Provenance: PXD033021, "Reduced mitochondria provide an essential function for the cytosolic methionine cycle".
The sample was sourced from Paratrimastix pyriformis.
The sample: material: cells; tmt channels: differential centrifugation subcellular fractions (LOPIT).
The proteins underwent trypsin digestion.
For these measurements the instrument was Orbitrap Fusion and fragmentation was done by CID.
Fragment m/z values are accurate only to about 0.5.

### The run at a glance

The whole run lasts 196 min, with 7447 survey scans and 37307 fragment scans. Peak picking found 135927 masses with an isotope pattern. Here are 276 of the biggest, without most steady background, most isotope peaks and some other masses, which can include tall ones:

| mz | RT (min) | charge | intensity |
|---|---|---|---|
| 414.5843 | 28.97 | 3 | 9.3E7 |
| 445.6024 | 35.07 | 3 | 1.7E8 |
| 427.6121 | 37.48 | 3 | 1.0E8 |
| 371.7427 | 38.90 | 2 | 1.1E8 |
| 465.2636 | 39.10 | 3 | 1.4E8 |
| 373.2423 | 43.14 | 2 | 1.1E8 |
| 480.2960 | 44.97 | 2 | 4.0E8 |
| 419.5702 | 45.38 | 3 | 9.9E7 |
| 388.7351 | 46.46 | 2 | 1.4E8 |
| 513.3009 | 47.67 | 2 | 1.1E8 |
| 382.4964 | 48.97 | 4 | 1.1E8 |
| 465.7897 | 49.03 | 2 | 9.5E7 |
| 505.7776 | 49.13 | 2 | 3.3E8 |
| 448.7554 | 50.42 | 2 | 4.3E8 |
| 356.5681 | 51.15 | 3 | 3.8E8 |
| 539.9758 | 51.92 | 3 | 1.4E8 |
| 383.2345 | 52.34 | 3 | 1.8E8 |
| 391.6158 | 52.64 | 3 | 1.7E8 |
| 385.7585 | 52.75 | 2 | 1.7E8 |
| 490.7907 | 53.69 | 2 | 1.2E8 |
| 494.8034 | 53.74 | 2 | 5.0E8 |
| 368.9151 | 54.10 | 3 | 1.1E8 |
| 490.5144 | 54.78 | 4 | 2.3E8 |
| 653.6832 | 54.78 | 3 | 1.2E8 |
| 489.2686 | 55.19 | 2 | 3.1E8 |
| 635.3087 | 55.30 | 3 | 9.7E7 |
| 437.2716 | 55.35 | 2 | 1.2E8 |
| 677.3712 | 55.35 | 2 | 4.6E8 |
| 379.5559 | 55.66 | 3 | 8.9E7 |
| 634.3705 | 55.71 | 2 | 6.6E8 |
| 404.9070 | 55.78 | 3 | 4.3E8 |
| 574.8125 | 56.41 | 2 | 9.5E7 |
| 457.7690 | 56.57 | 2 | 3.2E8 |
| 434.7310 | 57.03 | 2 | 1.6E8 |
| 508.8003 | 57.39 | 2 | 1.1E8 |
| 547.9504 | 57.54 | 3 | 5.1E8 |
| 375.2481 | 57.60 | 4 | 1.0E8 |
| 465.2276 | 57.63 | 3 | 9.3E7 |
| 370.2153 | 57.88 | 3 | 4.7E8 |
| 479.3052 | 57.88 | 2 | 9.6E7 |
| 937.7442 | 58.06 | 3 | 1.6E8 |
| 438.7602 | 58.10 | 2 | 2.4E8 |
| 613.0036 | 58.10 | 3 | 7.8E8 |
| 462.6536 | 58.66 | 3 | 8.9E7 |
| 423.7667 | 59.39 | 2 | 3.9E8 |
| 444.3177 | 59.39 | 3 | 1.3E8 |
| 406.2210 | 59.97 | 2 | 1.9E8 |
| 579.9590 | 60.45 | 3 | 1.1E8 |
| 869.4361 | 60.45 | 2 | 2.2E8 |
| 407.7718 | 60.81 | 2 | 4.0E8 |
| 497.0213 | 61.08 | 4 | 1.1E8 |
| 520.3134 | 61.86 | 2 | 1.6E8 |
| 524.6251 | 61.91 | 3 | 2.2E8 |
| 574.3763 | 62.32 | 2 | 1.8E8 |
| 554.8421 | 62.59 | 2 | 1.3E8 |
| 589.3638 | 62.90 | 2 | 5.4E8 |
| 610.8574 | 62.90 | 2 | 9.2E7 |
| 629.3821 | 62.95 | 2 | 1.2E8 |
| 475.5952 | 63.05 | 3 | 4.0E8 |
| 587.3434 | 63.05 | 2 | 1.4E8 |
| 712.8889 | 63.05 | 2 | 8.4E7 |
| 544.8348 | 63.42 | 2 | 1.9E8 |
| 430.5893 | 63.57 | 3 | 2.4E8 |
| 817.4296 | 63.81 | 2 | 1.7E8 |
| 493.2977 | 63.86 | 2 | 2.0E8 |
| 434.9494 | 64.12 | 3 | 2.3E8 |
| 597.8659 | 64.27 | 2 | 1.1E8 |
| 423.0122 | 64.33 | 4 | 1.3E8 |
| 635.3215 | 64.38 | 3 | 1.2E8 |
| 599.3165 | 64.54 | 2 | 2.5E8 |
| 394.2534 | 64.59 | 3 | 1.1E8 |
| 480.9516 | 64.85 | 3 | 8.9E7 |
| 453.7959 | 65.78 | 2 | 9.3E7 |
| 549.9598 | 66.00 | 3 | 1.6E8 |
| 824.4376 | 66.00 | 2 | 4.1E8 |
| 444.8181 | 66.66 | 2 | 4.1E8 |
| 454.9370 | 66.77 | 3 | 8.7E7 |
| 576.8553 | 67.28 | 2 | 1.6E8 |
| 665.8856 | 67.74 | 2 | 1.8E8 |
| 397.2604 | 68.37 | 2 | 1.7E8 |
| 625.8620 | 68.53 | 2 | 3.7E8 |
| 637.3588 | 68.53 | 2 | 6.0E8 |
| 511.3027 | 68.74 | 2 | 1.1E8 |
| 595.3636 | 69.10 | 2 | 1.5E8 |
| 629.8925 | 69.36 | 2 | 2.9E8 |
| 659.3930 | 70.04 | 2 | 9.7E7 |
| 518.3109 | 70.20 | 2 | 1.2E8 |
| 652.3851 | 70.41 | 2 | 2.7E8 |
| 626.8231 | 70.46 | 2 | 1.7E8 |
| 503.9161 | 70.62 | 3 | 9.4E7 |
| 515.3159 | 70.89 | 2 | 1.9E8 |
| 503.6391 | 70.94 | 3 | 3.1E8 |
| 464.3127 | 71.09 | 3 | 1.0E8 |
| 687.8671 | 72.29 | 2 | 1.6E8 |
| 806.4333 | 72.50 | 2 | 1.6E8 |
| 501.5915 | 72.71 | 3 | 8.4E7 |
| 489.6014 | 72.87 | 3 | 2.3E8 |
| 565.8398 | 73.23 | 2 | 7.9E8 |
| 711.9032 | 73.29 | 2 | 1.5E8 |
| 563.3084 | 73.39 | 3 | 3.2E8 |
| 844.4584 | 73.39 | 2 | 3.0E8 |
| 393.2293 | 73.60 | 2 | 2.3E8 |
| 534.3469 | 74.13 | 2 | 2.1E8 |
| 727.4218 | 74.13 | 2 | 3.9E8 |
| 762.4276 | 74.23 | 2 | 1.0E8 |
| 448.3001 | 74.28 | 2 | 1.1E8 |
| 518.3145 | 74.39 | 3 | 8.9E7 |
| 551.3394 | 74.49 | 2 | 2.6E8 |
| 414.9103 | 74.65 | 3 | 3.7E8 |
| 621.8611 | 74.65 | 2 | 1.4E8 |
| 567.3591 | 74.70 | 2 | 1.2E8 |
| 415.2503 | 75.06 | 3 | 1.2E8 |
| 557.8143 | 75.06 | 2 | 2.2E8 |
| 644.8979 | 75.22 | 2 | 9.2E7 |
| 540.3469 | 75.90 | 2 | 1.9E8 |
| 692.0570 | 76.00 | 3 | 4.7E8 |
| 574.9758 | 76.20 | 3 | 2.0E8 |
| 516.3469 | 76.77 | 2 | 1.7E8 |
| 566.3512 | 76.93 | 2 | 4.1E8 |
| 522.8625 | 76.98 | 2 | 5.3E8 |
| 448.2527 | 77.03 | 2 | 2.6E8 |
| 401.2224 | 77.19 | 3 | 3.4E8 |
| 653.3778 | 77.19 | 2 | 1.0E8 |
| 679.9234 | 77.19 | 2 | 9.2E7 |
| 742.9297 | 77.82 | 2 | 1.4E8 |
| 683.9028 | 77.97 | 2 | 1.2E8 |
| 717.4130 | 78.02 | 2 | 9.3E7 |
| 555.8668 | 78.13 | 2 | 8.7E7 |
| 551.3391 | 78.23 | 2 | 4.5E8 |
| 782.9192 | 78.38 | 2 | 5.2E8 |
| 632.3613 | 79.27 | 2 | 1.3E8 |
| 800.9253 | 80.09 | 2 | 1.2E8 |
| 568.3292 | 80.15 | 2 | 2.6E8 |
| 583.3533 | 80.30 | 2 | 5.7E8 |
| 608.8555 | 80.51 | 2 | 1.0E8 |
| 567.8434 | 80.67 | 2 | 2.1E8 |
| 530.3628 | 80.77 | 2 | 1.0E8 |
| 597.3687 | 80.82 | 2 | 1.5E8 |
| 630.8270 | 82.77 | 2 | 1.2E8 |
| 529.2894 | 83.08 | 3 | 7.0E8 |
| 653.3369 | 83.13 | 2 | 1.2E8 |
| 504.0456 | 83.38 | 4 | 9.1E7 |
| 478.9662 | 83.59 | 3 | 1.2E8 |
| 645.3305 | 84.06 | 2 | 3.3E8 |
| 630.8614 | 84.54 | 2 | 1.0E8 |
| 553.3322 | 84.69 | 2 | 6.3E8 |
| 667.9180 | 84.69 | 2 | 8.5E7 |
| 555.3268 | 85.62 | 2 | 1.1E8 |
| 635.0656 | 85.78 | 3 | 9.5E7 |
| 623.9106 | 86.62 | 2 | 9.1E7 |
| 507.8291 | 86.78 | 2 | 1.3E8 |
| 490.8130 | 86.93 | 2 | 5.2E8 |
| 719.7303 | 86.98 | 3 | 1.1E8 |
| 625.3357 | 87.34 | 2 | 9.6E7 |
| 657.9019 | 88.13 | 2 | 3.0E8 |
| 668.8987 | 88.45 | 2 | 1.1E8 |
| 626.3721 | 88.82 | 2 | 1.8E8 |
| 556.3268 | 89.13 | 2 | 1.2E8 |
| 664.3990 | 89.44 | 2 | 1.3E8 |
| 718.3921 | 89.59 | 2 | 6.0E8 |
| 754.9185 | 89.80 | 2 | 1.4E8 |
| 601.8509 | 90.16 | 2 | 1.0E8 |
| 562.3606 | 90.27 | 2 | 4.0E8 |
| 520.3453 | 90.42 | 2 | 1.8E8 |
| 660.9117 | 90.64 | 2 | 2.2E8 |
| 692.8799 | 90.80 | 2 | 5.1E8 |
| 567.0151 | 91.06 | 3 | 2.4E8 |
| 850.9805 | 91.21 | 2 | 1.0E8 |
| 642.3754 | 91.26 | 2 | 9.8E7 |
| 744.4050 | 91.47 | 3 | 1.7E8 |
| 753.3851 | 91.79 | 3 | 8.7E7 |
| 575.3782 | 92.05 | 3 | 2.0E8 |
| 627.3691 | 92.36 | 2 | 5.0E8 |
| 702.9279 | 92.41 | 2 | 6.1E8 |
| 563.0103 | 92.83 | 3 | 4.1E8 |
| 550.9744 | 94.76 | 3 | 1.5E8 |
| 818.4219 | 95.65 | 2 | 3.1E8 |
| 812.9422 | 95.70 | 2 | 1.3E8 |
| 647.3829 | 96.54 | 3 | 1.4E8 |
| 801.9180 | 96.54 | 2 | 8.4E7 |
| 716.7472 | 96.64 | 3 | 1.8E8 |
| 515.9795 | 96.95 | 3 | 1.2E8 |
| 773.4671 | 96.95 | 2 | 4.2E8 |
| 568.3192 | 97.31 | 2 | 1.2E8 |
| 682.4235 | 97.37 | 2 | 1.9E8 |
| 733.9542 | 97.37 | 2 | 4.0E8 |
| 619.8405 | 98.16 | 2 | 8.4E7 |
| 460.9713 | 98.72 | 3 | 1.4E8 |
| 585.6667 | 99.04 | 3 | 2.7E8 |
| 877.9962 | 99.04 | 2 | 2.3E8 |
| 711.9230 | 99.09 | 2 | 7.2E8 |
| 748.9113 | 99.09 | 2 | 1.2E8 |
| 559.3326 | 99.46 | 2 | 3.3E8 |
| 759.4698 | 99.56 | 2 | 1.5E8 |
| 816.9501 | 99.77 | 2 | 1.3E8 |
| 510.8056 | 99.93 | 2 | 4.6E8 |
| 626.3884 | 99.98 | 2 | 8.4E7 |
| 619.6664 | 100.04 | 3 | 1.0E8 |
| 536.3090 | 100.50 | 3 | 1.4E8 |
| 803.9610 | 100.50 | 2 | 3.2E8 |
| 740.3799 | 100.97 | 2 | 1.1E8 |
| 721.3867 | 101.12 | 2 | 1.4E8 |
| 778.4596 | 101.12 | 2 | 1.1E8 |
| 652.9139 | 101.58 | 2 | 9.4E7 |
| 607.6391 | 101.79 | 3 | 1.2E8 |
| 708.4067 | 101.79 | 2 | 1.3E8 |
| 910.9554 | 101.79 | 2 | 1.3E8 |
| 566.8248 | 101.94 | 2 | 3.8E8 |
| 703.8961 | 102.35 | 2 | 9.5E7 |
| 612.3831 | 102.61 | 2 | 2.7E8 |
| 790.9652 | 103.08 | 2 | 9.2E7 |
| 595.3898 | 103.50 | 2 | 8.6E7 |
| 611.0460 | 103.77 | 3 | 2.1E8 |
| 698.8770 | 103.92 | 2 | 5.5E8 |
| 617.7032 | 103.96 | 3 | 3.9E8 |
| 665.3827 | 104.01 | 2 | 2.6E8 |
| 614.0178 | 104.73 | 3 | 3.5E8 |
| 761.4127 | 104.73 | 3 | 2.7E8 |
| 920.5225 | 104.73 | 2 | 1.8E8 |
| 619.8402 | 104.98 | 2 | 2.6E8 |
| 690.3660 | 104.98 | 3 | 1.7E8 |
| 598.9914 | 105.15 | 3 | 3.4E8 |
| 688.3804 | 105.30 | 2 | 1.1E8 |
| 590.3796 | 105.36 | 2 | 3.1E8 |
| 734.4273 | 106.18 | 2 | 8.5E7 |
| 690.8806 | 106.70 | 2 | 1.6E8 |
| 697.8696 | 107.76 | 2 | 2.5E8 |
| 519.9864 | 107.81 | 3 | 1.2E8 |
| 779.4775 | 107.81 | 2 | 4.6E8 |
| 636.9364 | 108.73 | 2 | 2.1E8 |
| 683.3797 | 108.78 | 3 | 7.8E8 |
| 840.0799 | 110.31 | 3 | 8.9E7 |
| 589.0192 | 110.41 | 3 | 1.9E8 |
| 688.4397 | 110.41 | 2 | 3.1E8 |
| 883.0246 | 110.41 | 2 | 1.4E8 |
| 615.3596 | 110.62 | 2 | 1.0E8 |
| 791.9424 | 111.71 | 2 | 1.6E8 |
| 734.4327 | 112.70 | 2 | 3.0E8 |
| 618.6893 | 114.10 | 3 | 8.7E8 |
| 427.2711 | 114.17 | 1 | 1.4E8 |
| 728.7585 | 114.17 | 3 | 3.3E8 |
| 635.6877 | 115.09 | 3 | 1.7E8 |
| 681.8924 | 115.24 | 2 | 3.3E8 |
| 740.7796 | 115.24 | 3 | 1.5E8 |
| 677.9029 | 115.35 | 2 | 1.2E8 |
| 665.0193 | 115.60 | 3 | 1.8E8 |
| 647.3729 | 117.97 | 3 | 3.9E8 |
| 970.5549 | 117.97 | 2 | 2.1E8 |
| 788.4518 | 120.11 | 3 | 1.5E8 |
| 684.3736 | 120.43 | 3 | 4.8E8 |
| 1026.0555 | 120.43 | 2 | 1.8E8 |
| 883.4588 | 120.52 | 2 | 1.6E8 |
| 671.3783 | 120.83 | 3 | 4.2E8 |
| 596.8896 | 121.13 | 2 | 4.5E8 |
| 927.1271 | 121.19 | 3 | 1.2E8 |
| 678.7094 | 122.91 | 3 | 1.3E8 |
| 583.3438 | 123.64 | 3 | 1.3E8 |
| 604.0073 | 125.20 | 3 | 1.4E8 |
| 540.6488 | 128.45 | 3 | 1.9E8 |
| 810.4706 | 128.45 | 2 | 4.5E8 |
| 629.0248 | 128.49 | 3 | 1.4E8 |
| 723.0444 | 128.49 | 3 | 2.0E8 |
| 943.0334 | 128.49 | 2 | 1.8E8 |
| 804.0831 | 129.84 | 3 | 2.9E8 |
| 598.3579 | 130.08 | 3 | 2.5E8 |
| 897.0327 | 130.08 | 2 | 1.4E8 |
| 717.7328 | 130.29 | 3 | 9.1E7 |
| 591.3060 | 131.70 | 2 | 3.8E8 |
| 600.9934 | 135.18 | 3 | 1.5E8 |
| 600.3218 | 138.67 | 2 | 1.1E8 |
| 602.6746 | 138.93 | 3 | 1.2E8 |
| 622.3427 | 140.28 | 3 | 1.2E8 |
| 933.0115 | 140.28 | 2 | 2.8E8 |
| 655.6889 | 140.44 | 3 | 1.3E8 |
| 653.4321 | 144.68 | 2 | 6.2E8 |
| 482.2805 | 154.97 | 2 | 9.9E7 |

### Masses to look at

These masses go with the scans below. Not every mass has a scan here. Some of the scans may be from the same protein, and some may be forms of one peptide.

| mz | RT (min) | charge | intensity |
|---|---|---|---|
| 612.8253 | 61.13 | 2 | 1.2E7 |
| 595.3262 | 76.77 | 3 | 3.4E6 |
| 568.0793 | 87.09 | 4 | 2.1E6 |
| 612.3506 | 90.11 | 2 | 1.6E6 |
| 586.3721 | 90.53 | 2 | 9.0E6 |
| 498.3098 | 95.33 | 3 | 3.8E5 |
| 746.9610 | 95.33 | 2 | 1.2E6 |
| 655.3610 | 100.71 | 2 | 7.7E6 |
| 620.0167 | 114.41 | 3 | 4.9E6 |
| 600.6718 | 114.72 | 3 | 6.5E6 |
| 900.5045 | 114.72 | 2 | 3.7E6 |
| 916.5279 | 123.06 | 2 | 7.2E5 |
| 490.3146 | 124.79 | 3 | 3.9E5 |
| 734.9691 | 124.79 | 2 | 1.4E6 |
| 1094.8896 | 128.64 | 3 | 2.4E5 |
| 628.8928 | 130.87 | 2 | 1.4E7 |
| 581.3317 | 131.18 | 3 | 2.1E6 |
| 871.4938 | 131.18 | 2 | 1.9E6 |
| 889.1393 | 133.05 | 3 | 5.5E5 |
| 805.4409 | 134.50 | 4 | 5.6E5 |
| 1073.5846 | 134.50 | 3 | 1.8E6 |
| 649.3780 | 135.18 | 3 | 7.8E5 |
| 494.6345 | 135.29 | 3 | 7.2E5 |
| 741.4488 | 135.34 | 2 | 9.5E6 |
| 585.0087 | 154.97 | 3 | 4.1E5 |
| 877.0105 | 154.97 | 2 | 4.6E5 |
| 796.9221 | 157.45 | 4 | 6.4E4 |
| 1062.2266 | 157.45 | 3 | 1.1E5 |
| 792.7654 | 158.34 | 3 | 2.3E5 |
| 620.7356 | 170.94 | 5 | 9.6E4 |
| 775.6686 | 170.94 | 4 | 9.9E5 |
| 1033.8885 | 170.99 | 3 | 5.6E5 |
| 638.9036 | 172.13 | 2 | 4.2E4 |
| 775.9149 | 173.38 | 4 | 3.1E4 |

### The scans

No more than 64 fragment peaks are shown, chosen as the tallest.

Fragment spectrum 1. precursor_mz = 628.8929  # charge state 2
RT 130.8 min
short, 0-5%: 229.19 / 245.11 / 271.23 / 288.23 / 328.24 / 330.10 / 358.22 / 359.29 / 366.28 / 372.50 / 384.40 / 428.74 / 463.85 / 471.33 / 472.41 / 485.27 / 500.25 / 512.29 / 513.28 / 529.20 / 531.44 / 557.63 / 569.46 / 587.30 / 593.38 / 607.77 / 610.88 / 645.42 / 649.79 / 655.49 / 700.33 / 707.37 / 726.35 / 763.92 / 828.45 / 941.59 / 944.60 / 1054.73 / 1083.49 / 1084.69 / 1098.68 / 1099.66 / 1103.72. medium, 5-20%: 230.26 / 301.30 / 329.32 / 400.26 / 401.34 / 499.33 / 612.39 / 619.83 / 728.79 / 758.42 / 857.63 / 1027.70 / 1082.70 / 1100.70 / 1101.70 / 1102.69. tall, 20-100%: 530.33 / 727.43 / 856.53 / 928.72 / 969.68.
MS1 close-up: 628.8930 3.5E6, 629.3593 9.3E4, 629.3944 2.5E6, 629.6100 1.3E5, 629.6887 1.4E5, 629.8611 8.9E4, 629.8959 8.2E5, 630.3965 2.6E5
Suggested sequence: (+229.16)-VAVIDELLR [very high]
Assignments:
271.23  y2-NH3
301.30  a1
329.32  b1
384.40  y3-NH3
400.26  b2
401.34  y3
471.33  a3
499.33  b3
500.25  b3 iso1
512.29  y4-H2O
530.33  y4
531.44  y4 iso1
612.39  b4
619.83  parent-H2O^2
645.42  y5
727.43  b5
758.42  y6
828.45  a6
856.53  b6
928.72  y8
969.68  b7
1082.70  b8

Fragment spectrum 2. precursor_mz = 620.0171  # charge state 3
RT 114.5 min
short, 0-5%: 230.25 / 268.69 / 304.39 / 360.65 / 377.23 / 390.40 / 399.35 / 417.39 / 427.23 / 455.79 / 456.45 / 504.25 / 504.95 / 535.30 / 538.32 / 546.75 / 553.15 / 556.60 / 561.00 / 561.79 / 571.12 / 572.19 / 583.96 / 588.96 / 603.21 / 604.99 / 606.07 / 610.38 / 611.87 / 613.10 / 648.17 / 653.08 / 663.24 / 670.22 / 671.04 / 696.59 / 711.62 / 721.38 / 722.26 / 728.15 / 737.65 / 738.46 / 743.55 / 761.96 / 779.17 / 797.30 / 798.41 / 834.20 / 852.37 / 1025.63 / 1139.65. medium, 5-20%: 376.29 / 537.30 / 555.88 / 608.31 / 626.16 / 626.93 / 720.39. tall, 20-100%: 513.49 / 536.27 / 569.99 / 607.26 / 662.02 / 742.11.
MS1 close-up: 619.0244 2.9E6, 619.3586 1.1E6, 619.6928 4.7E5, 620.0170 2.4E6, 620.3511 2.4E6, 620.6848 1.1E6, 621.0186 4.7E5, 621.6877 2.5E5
Suggested sequence: (+229.16)-HTPTMLDLLAC(+57.02)K(+229.16) [very high]
Assignments:
304.39  y3^2
360.65  y4^2
376.29  y1
377.23  y1 iso1
399.35  b5^2
455.79  b6^2
504.25  b7-H2O^2
513.49  b7^2
536.27  y2
561.00  b8-H2O^2
569.99  b8^2
607.26  y3
608.31  y3 iso1
626.16  b9^2
653.08  b10-H2O^2
662.02  b10^2
720.39  y4
721.38  y4 iso1
742.11  b11^2

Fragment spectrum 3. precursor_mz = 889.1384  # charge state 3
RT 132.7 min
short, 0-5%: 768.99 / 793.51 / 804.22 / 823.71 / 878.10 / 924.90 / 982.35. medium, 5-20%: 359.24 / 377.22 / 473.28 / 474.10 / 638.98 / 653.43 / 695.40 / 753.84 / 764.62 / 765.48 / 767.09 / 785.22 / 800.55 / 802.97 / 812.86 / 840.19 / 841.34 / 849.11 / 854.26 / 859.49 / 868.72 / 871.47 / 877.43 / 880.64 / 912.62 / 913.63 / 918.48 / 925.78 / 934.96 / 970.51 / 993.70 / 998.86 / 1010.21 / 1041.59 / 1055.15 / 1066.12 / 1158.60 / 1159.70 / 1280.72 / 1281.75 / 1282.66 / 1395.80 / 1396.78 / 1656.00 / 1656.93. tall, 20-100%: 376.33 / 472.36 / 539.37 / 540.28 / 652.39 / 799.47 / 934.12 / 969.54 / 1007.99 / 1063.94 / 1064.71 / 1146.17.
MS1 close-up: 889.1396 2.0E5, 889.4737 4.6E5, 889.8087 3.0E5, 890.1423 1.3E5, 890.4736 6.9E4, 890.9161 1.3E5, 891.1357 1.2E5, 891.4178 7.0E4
Suggested sequence: (+229.16)-ELPPSSEPDVEQSELFLYK(+229.16) [very high]
Assignments:
359.24  b1
376.33  y1
377.22  y1 iso1
472.36  b2
473.28  b2 iso1
539.37  y2
540.28  y2 iso1
652.39  y3
653.43  y3 iso1
799.47  y4
812.86  b13^2
840.19  y12-H2O^2
849.11  y12^2
868.72  b14-H2O^2
877.43  b14^2
912.62  y5
924.90  b15-H2O^2
934.12  b15^2
969.54  b7
970.51  b7 iso1
1007.99  b16^2
1041.59  y6
1055.15  b17-H2O^2
1063.94  b17^2
1280.72  b10
1281.75  b10 iso1

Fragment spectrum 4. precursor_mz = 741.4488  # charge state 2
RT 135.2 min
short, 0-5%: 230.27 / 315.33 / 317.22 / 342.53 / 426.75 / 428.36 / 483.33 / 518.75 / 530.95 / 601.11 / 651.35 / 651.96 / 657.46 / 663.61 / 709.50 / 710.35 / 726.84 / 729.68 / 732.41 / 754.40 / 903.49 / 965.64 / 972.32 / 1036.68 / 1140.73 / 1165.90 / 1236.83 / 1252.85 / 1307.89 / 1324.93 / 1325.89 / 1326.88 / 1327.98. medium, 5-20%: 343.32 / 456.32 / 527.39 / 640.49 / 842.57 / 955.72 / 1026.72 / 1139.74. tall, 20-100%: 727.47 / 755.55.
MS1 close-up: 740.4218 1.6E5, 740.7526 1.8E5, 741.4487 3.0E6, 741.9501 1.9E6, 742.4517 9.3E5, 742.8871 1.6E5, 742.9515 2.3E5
Suggested sequence: (+229.16)-LLALDPLAEAAR [very high]
Assignments:
315.33  a1
317.22  y3
343.32  b1
456.32  b2
527.39  b3
640.49  b4
709.50  y7-H2O
727.47  y7
732.41  parent-H2O^2
755.55  b5
842.57  y8
955.72  y9
965.64  b7
1026.72  y10
1036.68  b8
1139.74  y11
1140.73  y11 iso1
1165.90  b9
1236.83  b10
1307.89  b11

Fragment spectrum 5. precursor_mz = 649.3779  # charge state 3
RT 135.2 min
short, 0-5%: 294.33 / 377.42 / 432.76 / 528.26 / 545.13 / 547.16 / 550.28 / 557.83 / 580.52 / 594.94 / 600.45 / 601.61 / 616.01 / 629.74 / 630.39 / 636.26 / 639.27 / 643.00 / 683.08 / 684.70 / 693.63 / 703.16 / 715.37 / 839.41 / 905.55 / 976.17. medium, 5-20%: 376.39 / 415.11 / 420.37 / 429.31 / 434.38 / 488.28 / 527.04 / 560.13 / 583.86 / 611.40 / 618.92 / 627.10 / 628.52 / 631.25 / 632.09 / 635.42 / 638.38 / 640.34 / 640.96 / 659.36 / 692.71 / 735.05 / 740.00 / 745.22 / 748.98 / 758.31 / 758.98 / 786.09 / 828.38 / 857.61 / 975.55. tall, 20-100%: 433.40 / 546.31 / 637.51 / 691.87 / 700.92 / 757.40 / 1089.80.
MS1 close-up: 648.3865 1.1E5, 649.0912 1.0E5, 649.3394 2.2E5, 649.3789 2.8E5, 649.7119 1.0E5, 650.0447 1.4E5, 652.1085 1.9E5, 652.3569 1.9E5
Suggested sequence: (+229.16)-C(+57.02)PEVLFNPTLIGK(+229.16) [very high]
Assignments:
376.39  y1
377.42  y1 iso1
420.37  y6-H2O^2
429.31  y6^2
433.40  y2
434.38  y2 iso1
488.28  b6^2
546.31  y3
547.16  y3 iso1
560.13  y8^2
635.42  b9-H2O^2
659.36  y4
691.87  b10-H2O^2
700.92  b10^2
715.37  b4
757.40  b11^2
786.09  b12^2
828.38  b5
857.61  y6
975.55  b6
1089.80  b7

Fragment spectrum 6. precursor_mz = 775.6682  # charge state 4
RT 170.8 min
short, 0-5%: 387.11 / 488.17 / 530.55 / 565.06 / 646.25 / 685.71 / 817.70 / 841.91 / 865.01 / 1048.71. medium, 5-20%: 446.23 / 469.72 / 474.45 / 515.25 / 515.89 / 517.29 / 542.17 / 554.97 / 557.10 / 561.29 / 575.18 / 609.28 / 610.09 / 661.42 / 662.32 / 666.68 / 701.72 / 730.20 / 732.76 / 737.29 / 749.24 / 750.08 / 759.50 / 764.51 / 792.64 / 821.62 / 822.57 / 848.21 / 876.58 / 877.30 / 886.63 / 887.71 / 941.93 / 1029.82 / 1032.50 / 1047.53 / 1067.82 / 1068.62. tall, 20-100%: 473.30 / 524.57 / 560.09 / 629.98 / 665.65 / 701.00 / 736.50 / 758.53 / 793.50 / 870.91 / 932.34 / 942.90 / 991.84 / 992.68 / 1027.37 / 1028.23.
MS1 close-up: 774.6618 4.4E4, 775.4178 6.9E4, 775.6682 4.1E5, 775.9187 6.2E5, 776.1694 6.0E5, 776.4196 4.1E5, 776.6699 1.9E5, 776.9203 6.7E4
Suggested sequence: (+229.16)-MVGLVEAEAEAAALGQLVAPEC(+57.02)TSPK(+229.16) [high]
Assignments:
473.30  y2
474.45  y2 iso1
517.29  b3
524.57  y7^2
560.09  y3
561.29  y3 iso1
609.28  y9^2
661.42  y4
662.32  y4 iso1
736.50  b13^2
758.53  y12^2
821.62  b15^2
932.34  y6-H2O
941.93  b17^2
991.84  b18^2
1027.37  b19^2
1047.53  y7
1048.71  y7 iso1

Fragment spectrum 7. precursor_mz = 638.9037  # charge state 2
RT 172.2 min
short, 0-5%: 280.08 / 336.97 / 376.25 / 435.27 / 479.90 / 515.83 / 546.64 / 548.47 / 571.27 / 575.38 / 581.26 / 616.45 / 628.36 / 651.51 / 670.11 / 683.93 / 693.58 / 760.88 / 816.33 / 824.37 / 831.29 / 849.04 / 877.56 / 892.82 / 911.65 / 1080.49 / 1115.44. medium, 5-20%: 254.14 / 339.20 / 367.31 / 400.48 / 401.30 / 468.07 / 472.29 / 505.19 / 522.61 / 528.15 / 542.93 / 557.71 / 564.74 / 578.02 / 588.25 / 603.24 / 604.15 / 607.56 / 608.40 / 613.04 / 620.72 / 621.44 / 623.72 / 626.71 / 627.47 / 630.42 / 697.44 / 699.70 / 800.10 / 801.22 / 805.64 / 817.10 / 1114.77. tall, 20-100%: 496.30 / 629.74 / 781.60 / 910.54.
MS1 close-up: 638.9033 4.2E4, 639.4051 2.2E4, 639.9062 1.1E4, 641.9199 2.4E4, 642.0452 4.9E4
Suggested sequence: none found

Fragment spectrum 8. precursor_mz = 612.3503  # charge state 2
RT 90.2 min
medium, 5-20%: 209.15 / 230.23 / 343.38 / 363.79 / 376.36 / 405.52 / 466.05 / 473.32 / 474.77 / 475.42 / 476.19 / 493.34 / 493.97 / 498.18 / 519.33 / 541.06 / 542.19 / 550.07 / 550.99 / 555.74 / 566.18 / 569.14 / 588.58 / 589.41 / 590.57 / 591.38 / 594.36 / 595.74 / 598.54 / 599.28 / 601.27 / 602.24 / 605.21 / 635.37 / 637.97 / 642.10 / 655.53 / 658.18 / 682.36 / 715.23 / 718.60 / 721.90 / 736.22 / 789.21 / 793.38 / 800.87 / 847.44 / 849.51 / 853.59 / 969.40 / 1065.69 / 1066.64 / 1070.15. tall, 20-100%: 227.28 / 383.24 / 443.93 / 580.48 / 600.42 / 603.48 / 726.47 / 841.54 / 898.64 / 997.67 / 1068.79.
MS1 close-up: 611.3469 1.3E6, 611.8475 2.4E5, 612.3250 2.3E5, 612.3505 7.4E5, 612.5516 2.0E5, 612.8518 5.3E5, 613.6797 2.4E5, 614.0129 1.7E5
Suggested sequence: (+229.16)-LAQIADGVAH [very high]
Assignments:
209.15  y2-H2O
227.28  y2
343.38  b1
383.24  y4
498.18  y5
603.48  parent-H2O^2
655.53  b4
682.36  y7
726.47  b5
793.38  y8-NH3
841.54  b6
898.64  b7
997.67  b8
1068.79  b9

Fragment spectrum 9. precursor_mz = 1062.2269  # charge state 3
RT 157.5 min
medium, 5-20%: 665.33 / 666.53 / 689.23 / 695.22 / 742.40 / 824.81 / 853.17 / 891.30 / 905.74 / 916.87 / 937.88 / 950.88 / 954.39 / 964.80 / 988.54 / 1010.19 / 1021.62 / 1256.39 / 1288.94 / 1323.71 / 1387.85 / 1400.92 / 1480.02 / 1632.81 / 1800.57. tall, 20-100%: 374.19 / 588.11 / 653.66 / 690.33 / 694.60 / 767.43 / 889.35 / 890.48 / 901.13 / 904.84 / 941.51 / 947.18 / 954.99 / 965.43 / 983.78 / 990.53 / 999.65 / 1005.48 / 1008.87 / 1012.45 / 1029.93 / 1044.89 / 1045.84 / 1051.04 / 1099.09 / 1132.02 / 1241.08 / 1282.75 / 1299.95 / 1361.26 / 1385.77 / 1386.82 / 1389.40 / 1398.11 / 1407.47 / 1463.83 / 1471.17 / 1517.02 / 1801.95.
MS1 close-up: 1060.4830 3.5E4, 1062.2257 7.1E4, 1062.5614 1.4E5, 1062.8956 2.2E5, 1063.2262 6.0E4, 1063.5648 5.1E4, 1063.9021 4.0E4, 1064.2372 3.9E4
Suggested sequence: (+229.16)-TTTTVASITSLTFDMPTQAVAETTLGAAR [high]
Assignments:
374.19  y4
689.23  y7
889.35  y9
988.54  y10
990.53  b17-H2O^2
999.65  b17^2
1099.09  b19^2
1385.77  y14
1386.82  y14 iso1

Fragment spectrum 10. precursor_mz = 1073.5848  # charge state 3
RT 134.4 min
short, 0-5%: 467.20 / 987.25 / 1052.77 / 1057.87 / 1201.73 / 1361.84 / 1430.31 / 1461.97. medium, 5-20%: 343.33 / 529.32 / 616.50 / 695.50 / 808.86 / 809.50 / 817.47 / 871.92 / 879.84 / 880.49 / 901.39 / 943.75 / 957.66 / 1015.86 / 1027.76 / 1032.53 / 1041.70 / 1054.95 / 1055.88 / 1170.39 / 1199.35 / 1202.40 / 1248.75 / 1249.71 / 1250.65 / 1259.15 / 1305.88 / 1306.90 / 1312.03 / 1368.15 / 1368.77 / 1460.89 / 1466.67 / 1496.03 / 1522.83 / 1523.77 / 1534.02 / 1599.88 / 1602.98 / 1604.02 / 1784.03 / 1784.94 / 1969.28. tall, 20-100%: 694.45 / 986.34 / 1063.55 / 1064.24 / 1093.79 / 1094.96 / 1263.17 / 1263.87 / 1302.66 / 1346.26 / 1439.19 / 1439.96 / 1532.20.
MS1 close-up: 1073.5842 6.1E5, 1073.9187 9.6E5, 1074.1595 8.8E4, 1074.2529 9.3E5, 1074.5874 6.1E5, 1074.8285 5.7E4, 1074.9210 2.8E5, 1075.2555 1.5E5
Suggested sequence: (+229.16)-LWSSNSQSELVRPSLPDGGVGEPLPVLR [very high]
Assignments:
343.33  b1
529.32  b2
616.50  b3
694.45  y6
695.50  y6 iso1
808.86  b12^2
817.47  b5
880.49  y17^2 or y8
901.39  b14^2
957.66  b15^2
986.34  y19^2
1032.53  b7
1041.70  y20-H2O^2
1054.95  b17-H2O^2
1063.55  b17^2
1093.79  y11
1094.96  y11 iso1
1170.39  b20^2
1201.73  y23^2
1248.75  b9
1249.71  b9 iso1
1259.15  y24^2
1263.17  b22^2
1302.66  y25^2 or b23-H2O^2
1305.88  y13
1306.90  y13 iso1
1312.03  b23^2
1361.84  b10
1439.19  y27^2
1460.89  b11
1461.97  b11 iso1
1466.67  b26^2
1522.83  b27^2
1599.88  b12-NH3
1602.98  y16
1604.02  y16 iso1
1784.03  b14-NH3
1784.94  b14-NH3 iso1

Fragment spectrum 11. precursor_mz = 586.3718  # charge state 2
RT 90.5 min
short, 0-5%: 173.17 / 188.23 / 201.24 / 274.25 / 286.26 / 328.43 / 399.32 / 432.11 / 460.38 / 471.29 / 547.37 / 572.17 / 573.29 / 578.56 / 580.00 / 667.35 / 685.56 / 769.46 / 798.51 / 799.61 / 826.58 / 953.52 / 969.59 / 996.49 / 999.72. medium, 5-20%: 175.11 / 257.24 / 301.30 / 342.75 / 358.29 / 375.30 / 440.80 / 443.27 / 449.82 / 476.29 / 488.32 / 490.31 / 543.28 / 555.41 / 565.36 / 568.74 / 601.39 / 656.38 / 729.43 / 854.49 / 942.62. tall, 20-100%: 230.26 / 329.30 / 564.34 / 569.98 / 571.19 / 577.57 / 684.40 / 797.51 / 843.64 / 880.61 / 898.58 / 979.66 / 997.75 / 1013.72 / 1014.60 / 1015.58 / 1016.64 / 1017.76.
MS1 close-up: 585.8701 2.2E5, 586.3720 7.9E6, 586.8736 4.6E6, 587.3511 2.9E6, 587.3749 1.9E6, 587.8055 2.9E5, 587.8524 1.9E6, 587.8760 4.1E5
Suggested sequence: (+229.16)-VNQLLTVR [very high]
Assignments:
175.11  y1
257.24  y2-NH3
274.25  y2
301.30  a1 or y5^2
329.30  b1
358.29  y3-NH3
375.30  y3
443.27  b2
471.29  y4-NH3
488.32  y4
543.28  a3
577.57  parent-H2O^2
601.39  y5
667.35  b4-NH3
684.40  b4
685.56  b4 iso1
729.43  y6
797.51  b5
798.51  b5 iso1
826.58  y7-NH3
843.64  y7
880.61  b6-H2O
898.58  b6
969.59  a7
979.66  b7-H2O
997.75  b7

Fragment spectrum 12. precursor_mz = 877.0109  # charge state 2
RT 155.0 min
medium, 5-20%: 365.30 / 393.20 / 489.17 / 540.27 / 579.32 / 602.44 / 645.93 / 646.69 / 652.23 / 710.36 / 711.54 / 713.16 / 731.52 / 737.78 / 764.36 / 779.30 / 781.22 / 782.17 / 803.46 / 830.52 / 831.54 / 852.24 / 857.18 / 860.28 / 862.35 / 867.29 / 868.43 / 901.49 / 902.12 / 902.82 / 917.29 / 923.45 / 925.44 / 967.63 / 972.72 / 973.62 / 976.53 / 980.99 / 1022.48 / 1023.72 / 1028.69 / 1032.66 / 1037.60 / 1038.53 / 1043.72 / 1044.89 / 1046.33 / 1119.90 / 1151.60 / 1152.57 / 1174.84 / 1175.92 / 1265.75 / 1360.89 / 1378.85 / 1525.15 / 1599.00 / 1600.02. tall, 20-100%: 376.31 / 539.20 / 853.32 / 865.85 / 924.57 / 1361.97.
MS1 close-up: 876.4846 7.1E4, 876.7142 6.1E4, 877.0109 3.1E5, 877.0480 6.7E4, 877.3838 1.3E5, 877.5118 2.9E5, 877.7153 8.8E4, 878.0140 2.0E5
Suggested sequence: (+229.16)-YWMAAAVELIK(+229.16) [very high]
Assignments:
365.30  a1
376.31  y1
393.20  b1
579.32  b2
602.44  y3
710.36  b3
731.52  y4
764.36  b4-NH3
830.52  y5
901.49  y6
923.45  b6
972.72  y7
1022.48  b7
1043.72  y8
1151.60  b8
1174.84  y9
1360.89  y10

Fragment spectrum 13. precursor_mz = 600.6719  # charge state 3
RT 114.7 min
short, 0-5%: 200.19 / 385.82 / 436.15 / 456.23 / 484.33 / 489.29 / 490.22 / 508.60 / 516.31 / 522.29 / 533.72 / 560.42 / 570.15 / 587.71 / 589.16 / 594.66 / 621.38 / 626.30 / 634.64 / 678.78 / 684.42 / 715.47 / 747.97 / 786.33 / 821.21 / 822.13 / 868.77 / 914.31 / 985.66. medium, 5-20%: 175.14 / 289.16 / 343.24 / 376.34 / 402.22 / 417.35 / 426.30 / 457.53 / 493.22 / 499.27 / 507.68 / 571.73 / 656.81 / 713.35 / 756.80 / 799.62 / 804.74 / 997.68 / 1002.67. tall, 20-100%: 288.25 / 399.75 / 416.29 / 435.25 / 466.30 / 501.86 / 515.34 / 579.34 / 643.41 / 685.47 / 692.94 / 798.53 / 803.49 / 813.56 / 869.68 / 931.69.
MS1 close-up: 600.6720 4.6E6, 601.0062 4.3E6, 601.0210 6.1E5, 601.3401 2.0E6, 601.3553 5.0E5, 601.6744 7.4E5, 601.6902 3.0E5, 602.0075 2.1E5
Suggested sequence: (+229.16)-ILNDLAQC(+57.02)QVQIR [very high]
Assignments:
175.14  y1
288.25  y2
402.22  y6^2
416.29  y3
417.35  y3 iso1
435.25  b6^2
466.30  y7^2
499.27  b7^2
501.86  y8^2
515.34  y4
516.31  y4 iso1
579.34  b8^2
643.41  y5
685.47  b4
692.94  b10^2
747.97  b11-H2O^2
756.80  b11^2
798.53  b5
799.62  b5 iso1
803.49  y6
813.56  b12^2
869.68  b6
931.69  y7
997.68  b7
1002.67  y8

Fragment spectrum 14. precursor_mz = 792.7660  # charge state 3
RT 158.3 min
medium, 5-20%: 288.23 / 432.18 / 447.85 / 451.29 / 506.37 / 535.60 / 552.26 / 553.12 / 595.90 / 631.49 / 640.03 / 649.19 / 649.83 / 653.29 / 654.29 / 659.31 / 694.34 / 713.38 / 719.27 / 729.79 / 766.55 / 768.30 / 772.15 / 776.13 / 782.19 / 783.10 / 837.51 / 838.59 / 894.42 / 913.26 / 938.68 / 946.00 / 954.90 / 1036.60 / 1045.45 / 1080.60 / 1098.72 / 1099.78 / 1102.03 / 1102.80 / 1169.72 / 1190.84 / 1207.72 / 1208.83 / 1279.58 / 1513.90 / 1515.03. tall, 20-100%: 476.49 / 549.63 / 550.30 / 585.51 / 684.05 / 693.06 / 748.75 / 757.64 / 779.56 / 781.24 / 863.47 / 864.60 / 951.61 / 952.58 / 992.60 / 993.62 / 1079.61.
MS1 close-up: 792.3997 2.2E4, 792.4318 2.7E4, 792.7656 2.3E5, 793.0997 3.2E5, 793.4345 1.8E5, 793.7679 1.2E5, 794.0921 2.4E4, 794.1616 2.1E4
Suggested sequence: (+229.16)-YIFLAGGFAQSEPLTTYLR [very high]
Assignments:
288.23  y2
447.85  b6^2
451.29  y3
476.49  b7^2
506.37  b2
552.26  y4
553.12  y4 iso1
585.51  b9^2
640.03  y11^2
649.83  b10^2
653.29  y5 or b3
684.05  b11-H2O^2
693.06  b11^2
713.38  y12^2
748.75  b12-H2O^2
757.64  b12^2
766.55  y6 or b4
837.51  b5
863.47  y7
864.60  y7 iso1
894.42  b6
913.26  b15^2
951.61  b7
952.58  b7 iso1
992.60  y8
993.62  y8 iso1
1045.45  b17^2
1079.61  y9
1098.72  b8
1099.78  b8 iso1
1102.03  b18^2
1169.72  b9
1207.72  y10
1208.83  y10 iso1
1513.90  b12
1515.03  b12 iso1

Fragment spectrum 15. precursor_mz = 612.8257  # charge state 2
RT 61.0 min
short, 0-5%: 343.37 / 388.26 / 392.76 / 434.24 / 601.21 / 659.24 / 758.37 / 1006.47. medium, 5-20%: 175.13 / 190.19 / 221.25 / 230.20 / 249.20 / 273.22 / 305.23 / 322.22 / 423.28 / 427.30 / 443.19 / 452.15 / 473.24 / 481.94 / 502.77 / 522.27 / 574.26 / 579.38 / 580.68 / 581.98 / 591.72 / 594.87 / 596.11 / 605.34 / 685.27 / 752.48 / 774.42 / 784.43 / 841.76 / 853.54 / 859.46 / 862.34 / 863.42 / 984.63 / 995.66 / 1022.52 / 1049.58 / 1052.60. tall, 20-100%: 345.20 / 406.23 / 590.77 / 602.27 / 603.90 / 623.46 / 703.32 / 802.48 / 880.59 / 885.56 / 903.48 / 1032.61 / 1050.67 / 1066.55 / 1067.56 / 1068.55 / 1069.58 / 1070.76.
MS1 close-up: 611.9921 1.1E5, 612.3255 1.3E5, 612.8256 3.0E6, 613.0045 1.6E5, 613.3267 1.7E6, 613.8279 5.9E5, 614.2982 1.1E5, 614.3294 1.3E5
Suggested sequence: (+229.16)-DQETVTFR [very high]
Assignments:
175.13  y1
305.23  y2-NH3
322.22  y2
345.20  b1
406.23  y3-NH3
423.28  y3
473.24  b2
522.27  y4
574.26  a3
602.27  b3
603.90  parent-H2O^2
605.34  y5-H2O
623.46  y5
685.27  b4-H2O
703.32  b4
752.48  y6
774.42  a5
784.43  b5-H2O
802.48  b5
863.42  y7-NH3
880.59  y7
885.56  b6-H2O
903.48  b6
1022.52  a7
1032.61  b7-H2O
1050.67  b7

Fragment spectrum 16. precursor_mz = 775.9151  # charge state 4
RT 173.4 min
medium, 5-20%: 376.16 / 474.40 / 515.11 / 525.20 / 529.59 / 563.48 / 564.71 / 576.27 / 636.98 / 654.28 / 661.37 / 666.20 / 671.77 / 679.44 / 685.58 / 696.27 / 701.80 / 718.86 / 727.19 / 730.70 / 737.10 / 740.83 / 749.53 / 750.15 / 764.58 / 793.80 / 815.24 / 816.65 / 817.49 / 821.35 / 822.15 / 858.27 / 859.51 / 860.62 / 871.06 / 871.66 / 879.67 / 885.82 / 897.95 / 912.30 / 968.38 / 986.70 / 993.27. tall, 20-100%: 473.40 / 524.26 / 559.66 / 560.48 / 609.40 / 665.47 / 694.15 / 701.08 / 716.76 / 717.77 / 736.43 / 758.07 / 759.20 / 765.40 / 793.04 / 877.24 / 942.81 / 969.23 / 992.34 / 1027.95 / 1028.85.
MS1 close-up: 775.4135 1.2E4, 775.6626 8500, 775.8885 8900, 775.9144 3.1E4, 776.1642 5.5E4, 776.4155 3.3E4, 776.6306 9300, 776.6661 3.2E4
Relative to scan 6, this peptide measures about 0.99 Da heavier. The peaks in common include that scan's b13^2, y2, y3, y4 and y7^2.
Suggested sequence: (+229.16)-MVGLVEAEAEAAALGQ(+0.98)LVAPEC(+57.02)TSPK(+229.16) [high]
Assignments:
376.16  y1
473.40  y2
474.40  y2 iso1
524.26  y7^2
560.48  y3
661.37  y4
736.43  b13^2
759.20  y12^2
793.04  b14^2
821.35  y5
942.81  b17^2
986.70  y17^2
992.34  b18^2
1027.95  b19^2

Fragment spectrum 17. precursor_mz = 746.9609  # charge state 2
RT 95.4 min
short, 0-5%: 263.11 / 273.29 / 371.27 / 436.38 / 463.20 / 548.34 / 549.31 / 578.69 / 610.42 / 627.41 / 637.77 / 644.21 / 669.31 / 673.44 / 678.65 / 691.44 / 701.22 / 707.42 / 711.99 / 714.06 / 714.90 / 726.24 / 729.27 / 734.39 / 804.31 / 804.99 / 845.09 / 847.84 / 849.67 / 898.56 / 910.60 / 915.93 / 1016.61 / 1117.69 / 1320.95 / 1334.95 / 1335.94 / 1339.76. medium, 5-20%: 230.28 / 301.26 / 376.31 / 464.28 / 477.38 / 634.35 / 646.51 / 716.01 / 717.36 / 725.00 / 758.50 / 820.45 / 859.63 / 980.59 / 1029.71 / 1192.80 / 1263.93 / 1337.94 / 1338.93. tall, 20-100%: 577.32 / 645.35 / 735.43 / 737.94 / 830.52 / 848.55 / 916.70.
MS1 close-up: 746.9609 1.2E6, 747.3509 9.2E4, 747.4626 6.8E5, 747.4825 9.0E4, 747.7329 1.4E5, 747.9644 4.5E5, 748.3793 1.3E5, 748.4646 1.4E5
Suggested sequence: (+229.16)-AYLGTIPATK(+229.16) [very high]
Assignments:
273.29  a1
301.26  b1
376.31  y1
436.38  a2
464.28  b2
477.38  y2
548.34  y3
549.31  a3
577.32  b3
634.35  b4
645.35  y4
646.51  y4 iso1
707.42  a5
717.36  b5-H2O
735.43  b5
737.94  parent-H2O^2
758.50  y5
820.45  a6
830.52  b6-H2O
848.55  b6
849.67  b6 iso1
859.63  y6
898.56  y7-H2O
916.70  y7
1016.61  b8
1029.71  y8
1117.69  b9
1192.80  y9

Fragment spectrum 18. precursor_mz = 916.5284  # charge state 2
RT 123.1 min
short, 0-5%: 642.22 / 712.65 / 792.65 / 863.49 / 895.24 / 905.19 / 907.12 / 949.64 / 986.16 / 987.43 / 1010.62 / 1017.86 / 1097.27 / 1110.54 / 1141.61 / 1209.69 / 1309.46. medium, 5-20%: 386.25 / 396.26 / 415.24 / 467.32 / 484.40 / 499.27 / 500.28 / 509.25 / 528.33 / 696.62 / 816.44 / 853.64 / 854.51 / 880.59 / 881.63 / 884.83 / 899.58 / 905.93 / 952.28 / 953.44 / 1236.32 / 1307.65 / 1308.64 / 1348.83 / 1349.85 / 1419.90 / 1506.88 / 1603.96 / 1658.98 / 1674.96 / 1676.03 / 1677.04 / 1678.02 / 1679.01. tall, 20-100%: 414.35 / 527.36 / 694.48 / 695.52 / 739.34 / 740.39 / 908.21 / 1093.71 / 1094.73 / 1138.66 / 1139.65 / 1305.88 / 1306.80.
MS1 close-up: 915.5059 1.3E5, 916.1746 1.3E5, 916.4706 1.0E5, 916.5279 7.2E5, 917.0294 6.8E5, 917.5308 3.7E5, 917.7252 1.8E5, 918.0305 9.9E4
Against scan 10, the neutral mass is about 1386.69 Da lighter. Recurring here: scan 10's y6, y11 and y13.
Suggested sequence: (+229.16)-PSLPDGGVGEPLPVLR [high]
Assignments:
386.25  a2
396.26  b2-H2O
414.35  b2
415.24  b2 iso1
467.32  y4-NH3
484.40  y4
499.27  a3
509.25  b3-H2O
527.36  b3
528.33  b3 iso1
694.48  y6
739.34  b5
740.39  b5 iso1
853.64  b7
863.49  y8-NH3
880.59  y8
1093.71  y11
1138.66  b10
1305.88  y13
1348.83  b12

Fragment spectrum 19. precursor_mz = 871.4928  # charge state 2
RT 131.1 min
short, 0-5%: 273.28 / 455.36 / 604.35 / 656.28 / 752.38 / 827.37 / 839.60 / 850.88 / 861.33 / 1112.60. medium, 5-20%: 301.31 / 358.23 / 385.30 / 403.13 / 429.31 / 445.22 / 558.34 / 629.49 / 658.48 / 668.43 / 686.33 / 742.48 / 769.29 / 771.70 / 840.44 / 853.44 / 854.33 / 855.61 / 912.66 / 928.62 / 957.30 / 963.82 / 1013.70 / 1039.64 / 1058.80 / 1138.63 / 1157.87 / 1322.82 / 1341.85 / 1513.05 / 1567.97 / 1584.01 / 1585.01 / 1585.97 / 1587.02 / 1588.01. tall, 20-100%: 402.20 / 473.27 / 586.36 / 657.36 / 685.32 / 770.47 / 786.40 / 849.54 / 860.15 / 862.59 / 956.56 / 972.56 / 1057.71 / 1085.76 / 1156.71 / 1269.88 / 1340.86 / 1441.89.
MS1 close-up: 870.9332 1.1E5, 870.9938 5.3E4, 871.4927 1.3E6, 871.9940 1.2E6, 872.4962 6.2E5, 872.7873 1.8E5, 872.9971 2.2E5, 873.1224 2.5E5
Suggested sequence: (+229.16)-ATALALWTPADLNR [very high]
Assignments:
273.28  a1
301.31  b1
402.20  y3 or b2
445.22  a3
455.36  b3-H2O
473.27  b3
558.34  a4
586.36  b4
629.49  a5
657.36  b5
658.48  b5 iso1
668.43  y6-NH3
685.32  y6
686.33  y6 iso1
742.48  a6
752.38  b6-H2O
769.29  y7-NH3
770.47  b6
786.40  y7
862.59  parent-H2O^2
928.62  a7
956.56  b7
972.56  y8
1039.64  b8-H2O
1057.71  b8
1058.80  b8 iso1
1085.76  y9
1138.63  y10-H2O
1156.71  y10
1157.87  y10 iso1
1269.88  y11
1340.86  y12
1341.85  y12 iso1
1441.89  y13
1567.97  b13

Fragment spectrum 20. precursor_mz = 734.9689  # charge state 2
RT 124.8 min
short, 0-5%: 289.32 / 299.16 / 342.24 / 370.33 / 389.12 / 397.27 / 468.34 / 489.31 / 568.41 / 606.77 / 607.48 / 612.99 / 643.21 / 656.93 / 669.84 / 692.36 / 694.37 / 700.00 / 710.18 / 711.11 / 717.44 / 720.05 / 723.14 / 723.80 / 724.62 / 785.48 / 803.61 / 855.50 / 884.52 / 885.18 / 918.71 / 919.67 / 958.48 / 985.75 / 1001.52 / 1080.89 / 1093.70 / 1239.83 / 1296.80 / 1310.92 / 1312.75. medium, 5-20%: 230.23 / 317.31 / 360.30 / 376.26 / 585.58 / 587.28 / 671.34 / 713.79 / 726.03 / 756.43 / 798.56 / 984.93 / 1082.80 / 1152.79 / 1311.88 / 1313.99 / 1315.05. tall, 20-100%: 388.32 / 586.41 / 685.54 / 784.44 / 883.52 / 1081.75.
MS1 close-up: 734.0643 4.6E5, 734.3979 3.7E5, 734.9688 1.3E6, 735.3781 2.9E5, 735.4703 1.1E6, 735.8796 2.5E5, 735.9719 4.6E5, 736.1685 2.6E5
Suggested sequence: (+229.16)-SAPWLVPLK(+229.16) [very high]
Assignments:
289.32  a1
317.31  b1
360.30  a2
376.26  y1
388.32  b2
389.12  b2 iso1
489.31  y2
568.41  y3-H2O
586.41  y3
587.28  y3 iso1
671.34  b4
685.54  y4
726.03  parent-H2O^2
784.44  b5
785.48  b5 iso1
798.56  y5
883.52  b6
884.52  b6 iso1
1081.75  y7
1082.80  y7 iso1
1093.70  b8
1152.79  y8

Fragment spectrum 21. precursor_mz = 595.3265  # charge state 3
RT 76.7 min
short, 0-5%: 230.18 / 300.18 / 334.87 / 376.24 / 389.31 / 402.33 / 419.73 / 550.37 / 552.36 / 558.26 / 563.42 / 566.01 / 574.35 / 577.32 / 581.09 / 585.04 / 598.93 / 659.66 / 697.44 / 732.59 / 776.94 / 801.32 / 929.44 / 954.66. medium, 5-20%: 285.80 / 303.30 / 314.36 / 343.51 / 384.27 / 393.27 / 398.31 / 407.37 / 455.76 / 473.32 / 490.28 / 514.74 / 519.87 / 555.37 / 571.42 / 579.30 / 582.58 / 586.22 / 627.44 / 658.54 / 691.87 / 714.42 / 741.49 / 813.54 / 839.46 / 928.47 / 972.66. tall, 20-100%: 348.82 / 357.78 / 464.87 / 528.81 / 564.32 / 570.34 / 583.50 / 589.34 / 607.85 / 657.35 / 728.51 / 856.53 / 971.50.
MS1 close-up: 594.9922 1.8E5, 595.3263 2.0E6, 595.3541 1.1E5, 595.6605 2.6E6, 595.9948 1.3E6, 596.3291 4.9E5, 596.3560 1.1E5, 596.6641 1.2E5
Suggested sequence: (+229.16)-LFHSVDQASPAVAGR [very high]
Assignments:
285.80  y6^2
303.30  y3
314.36  b3^2
357.78  b4^2
384.27  y4-H2O
402.33  y4
407.37  b5^2
464.87  b6^2
473.32  y5
490.28  b2
519.87  b7-H2O^2
528.81  b7^2
552.36  y6-H2O
555.37  b8-H2O^2
564.32  b8^2
570.34  y6
571.42  y6 iso1
579.30  y12^2
589.34  parent-H2O^3
607.85  b9^2
627.44  b3
657.35  y7
658.54  y7 iso1
691.87  b11^2
714.42  b4
728.51  y8
741.49  b12^2
776.94  b13^2
813.54  b5
839.46  y9-NH3
856.53  y9
928.47  b6
929.44  b6 iso1
971.50  y10
972.66  y10 iso1

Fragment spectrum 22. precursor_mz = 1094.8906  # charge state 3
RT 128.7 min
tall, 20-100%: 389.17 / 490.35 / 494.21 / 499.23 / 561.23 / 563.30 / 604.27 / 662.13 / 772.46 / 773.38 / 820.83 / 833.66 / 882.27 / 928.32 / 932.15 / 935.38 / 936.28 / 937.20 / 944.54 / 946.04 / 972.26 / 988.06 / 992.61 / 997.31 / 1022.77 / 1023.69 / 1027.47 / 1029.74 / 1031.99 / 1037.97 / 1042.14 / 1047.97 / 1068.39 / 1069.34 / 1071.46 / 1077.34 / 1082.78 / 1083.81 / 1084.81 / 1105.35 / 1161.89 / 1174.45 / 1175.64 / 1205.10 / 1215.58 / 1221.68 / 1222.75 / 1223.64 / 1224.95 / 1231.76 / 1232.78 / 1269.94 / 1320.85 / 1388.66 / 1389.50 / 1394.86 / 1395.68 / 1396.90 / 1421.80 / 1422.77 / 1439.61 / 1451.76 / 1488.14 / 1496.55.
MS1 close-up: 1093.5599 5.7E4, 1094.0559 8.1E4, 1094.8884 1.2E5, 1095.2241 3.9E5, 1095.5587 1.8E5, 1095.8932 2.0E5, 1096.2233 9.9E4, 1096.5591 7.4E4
Suggested sequence: (+229.16)-C(+57.02)TLPAPGAAYYGPVDVTVTNADGTTATLTR [very high]
Assignments:
389.17  y3
490.35  y4
561.23  y5
604.27  b3
772.46  b5
773.38  b5 iso1
882.27  b15^2
935.38  y9
1022.77  b18-H2O^2
1031.99  b18^2
1174.45  b21^2
1221.68  y12
1231.76  b10
1320.85  y13
1394.86  b11
1395.68  b11 iso1
1396.90  y28^2
1421.80  y14
1451.76  b12

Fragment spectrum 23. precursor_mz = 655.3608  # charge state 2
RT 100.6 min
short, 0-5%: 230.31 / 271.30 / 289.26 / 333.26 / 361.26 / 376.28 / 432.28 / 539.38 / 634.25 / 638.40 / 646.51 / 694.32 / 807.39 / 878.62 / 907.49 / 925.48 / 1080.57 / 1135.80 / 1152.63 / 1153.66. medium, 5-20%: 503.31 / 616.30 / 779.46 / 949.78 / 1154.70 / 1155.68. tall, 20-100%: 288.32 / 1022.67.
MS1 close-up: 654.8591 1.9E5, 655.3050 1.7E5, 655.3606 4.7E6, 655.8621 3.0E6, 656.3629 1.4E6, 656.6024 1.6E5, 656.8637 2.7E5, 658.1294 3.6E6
Suggested sequence: (+229.16)-MAALYQDLR [very high]
Assignments:
271.30  y2-NH3
288.32  y2
333.26  a1
361.26  b1
432.28  b2
503.31  b3
616.30  b4
646.51  parent-H2O^2
694.32  y5
779.46  b5
807.39  y6
878.62  y7
907.49  b6
949.78  y8
1022.67  b7
1135.80  b8

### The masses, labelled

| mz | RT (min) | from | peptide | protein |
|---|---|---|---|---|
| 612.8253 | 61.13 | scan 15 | (+229.16)-DQETVTFR | Heat shock 70 kDa protein (A0ABQ8UL59) |
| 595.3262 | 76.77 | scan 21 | (+229.16)-LFHSVDQASPAVAGR | N-terminal acetyltransferase A complex auxiliary subunit NAA15 (A0ABQ8UAQ7) |
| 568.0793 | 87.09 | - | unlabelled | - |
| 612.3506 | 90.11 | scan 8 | (+229.16)-LAQIADGVAH | Uncharacterized protein (A0ABQ8UJJ0) |
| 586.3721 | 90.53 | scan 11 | (+229.16)-VNQLLTVR | Heat shock 70 kDa protein (A0ABQ8UL59) |
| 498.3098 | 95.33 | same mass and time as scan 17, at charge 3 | (+229.16)-AYLGTIPATK(+229.16) | N-terminal acetyltransferase A complex auxiliary subunit NAA15 (A0ABQ8UAQ7) |
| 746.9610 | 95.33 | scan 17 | (+229.16)-AYLGTIPATK(+229.16) | N-terminal acetyltransferase A complex auxiliary subunit NAA15 (A0ABQ8UAQ7) |
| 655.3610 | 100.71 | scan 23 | (+229.16)-MAALYQDLR | N-terminal acetyltransferase A complex auxiliary subunit NAA15 (A0ABQ8UAQ7) |
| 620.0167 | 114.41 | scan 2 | (+229.16)-HTPTMLDLLAC(+57.02)K(+229.16) | N-terminal acetyltransferase A complex auxiliary subunit NAA15 (A0ABQ8UAQ7) |
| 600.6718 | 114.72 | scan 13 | (+229.16)-ILNDLAQC(+57.02)QVQIR | N-terminal acetyltransferase A complex auxiliary subunit NAA15 (A0ABQ8UAQ7) |
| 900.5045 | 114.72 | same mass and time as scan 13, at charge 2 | (+229.16)-ILNDLAQC(+57.02)QVQIR | N-terminal acetyltransferase A complex auxiliary subunit NAA15 (A0ABQ8UAQ7) |
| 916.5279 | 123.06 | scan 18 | (+229.16)-PSLPDGGVGEPLPVLR | Heat shock 70 kDa protein (A0ABQ8UL59) |
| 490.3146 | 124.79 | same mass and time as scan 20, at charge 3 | (+229.16)-SAPWLVPLK(+229.16) | Uncharacterized protein (A0ABQ8UJJ0) |
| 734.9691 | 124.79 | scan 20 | (+229.16)-SAPWLVPLK(+229.16) | Uncharacterized protein (A0ABQ8UJJ0) |
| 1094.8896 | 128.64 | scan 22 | (+229.16)-C(+57.02)TLPAPGAAYYGPVDVTVTNADGTTATLTR | IPT/TIG domain protein (A0ABQ8UD88) |
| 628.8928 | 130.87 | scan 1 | (+229.16)-VAVIDELLR | N-terminal acetyltransferase A complex auxiliary subunit NAA15 (A0ABQ8UAQ7) |
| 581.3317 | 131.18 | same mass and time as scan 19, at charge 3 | (+229.16)-ATALALWTPADLNR | Uncharacterized protein (A0ABQ8UJJ0) |
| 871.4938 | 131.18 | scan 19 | (+229.16)-ATALALWTPADLNR | Uncharacterized protein (A0ABQ8UJJ0) |
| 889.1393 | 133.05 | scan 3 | (+229.16)-ELPPSSEPDVEQSELFLYK(+229.16) | N-terminal acetyltransferase A complex auxiliary subunit NAA15 (A0ABQ8UAQ7) |
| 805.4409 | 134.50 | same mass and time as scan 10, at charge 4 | (+229.16)-LWSSNSQSELVRPSLPDGGVGEPLPVLR | Heat shock 70 kDa protein (A0ABQ8UL59) |
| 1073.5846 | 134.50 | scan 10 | (+229.16)-LWSSNSQSELVRPSLPDGGVGEPLPVLR | Heat shock 70 kDa protein (A0ABQ8UL59) |
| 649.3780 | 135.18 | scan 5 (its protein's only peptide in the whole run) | (+229.16)-C(+57.02)PEVLFNPTLIGK(+229.16) | Actin (A0ABQ8UP96) (rests on one peptide) |
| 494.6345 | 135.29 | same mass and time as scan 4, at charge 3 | (+229.16)-LLALDPLAEAAR | N-terminal acetyltransferase A complex auxiliary subunit NAA15 (A0ABQ8UAQ7) |
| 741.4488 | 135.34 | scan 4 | (+229.16)-LLALDPLAEAAR | N-terminal acetyltransferase A complex auxiliary subunit NAA15 (A0ABQ8UAQ7) |
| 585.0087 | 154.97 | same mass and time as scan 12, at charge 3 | (+229.16)-YWMAAAVELIK(+229.16) | N-terminal acetyltransferase A complex auxiliary subunit NAA15 (A0ABQ8UAQ7) |
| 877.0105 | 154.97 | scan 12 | (+229.16)-YWMAAAVELIK(+229.16) | N-terminal acetyltransferase A complex auxiliary subunit NAA15 (A0ABQ8UAQ7) |
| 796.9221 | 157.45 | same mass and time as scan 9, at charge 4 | (+229.16)-TTTTVASITSLTFDMPTQAVAETTLGAAR | IPT/TIG domain protein (A0ABQ8UD88) |
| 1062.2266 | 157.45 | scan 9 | (+229.16)-TTTTVASITSLTFDMPTQAVAETTLGAAR | IPT/TIG domain protein (A0ABQ8UD88) |
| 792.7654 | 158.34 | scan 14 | (+229.16)-YIFLAGGFAQSEPLTTYLR | Heat shock 70 kDa protein (A0ABQ8UL59) |
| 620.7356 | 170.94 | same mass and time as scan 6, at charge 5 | (+229.16)-MVGLVEAEAEAAALGQLVAPEC(+57.02)TSPK(+229.16) | N-terminal acetyltransferase A complex auxiliary subunit NAA15 (A0ABQ8UAQ7) |
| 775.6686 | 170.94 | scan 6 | (+229.16)-MVGLVEAEAEAAALGQLVAPEC(+57.02)TSPK(+229.16) | N-terminal acetyltransferase A complex auxiliary subunit NAA15 (A0ABQ8UAQ7) |
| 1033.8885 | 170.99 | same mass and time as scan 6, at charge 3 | (+229.16)-MVGLVEAEAEAAALGQLVAPEC(+57.02)TSPK(+229.16) | N-terminal acetyltransferase A complex auxiliary subunit NAA15 (A0ABQ8UAQ7) |
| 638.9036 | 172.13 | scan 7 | unlabelled | - |
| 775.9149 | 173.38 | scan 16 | (+229.16)-MVGLVEAEAEAAALGQ(+0.98)LVAPEC(+57.02)TSPK(+229.16) | N-terminal acetyltransferase A complex auxiliary subunit NAA15 (A0ABQ8UAQ7) |

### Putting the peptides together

- Scans 1, 2, 3, 4, 6, 12, 13, 16, 17, 21 and 23: 10 peptides of N-terminal acetyltransferase A complex auxiliary subunit NAA15 (PAPYR_9584, A0ABQ8UAQ7). These scans cover residues 120-132, 177-186, 188-206, 292-300, 357-365, 420-431, 570-580, 718-729, 785-799 and 841-866 of its 982 residues.
- Scans 8, 19 and 20: 3 peptides of Uncharacterized protein (PAPYR_4690, A0ABQ8UJJ0). These scans cover residues 365-378, 477-486 and 573-581 of its 694 residues.
- Scans 9 and 22: 2 peptides of IPT/TIG domain protein (PAPYR_8378, A0ABQ8UD88). These scans cover residues 511-539 and 1332-1361 of its 1624 residues.
- Scans 10, 11, 14, 15 and 18: 5 peptides of Heat shock 70 kDa protein (PAPYR_5840, A0ABQ8UL59). These scans cover residues 95-122, 385-392, 399-417 and 518-525 of its 593 residues.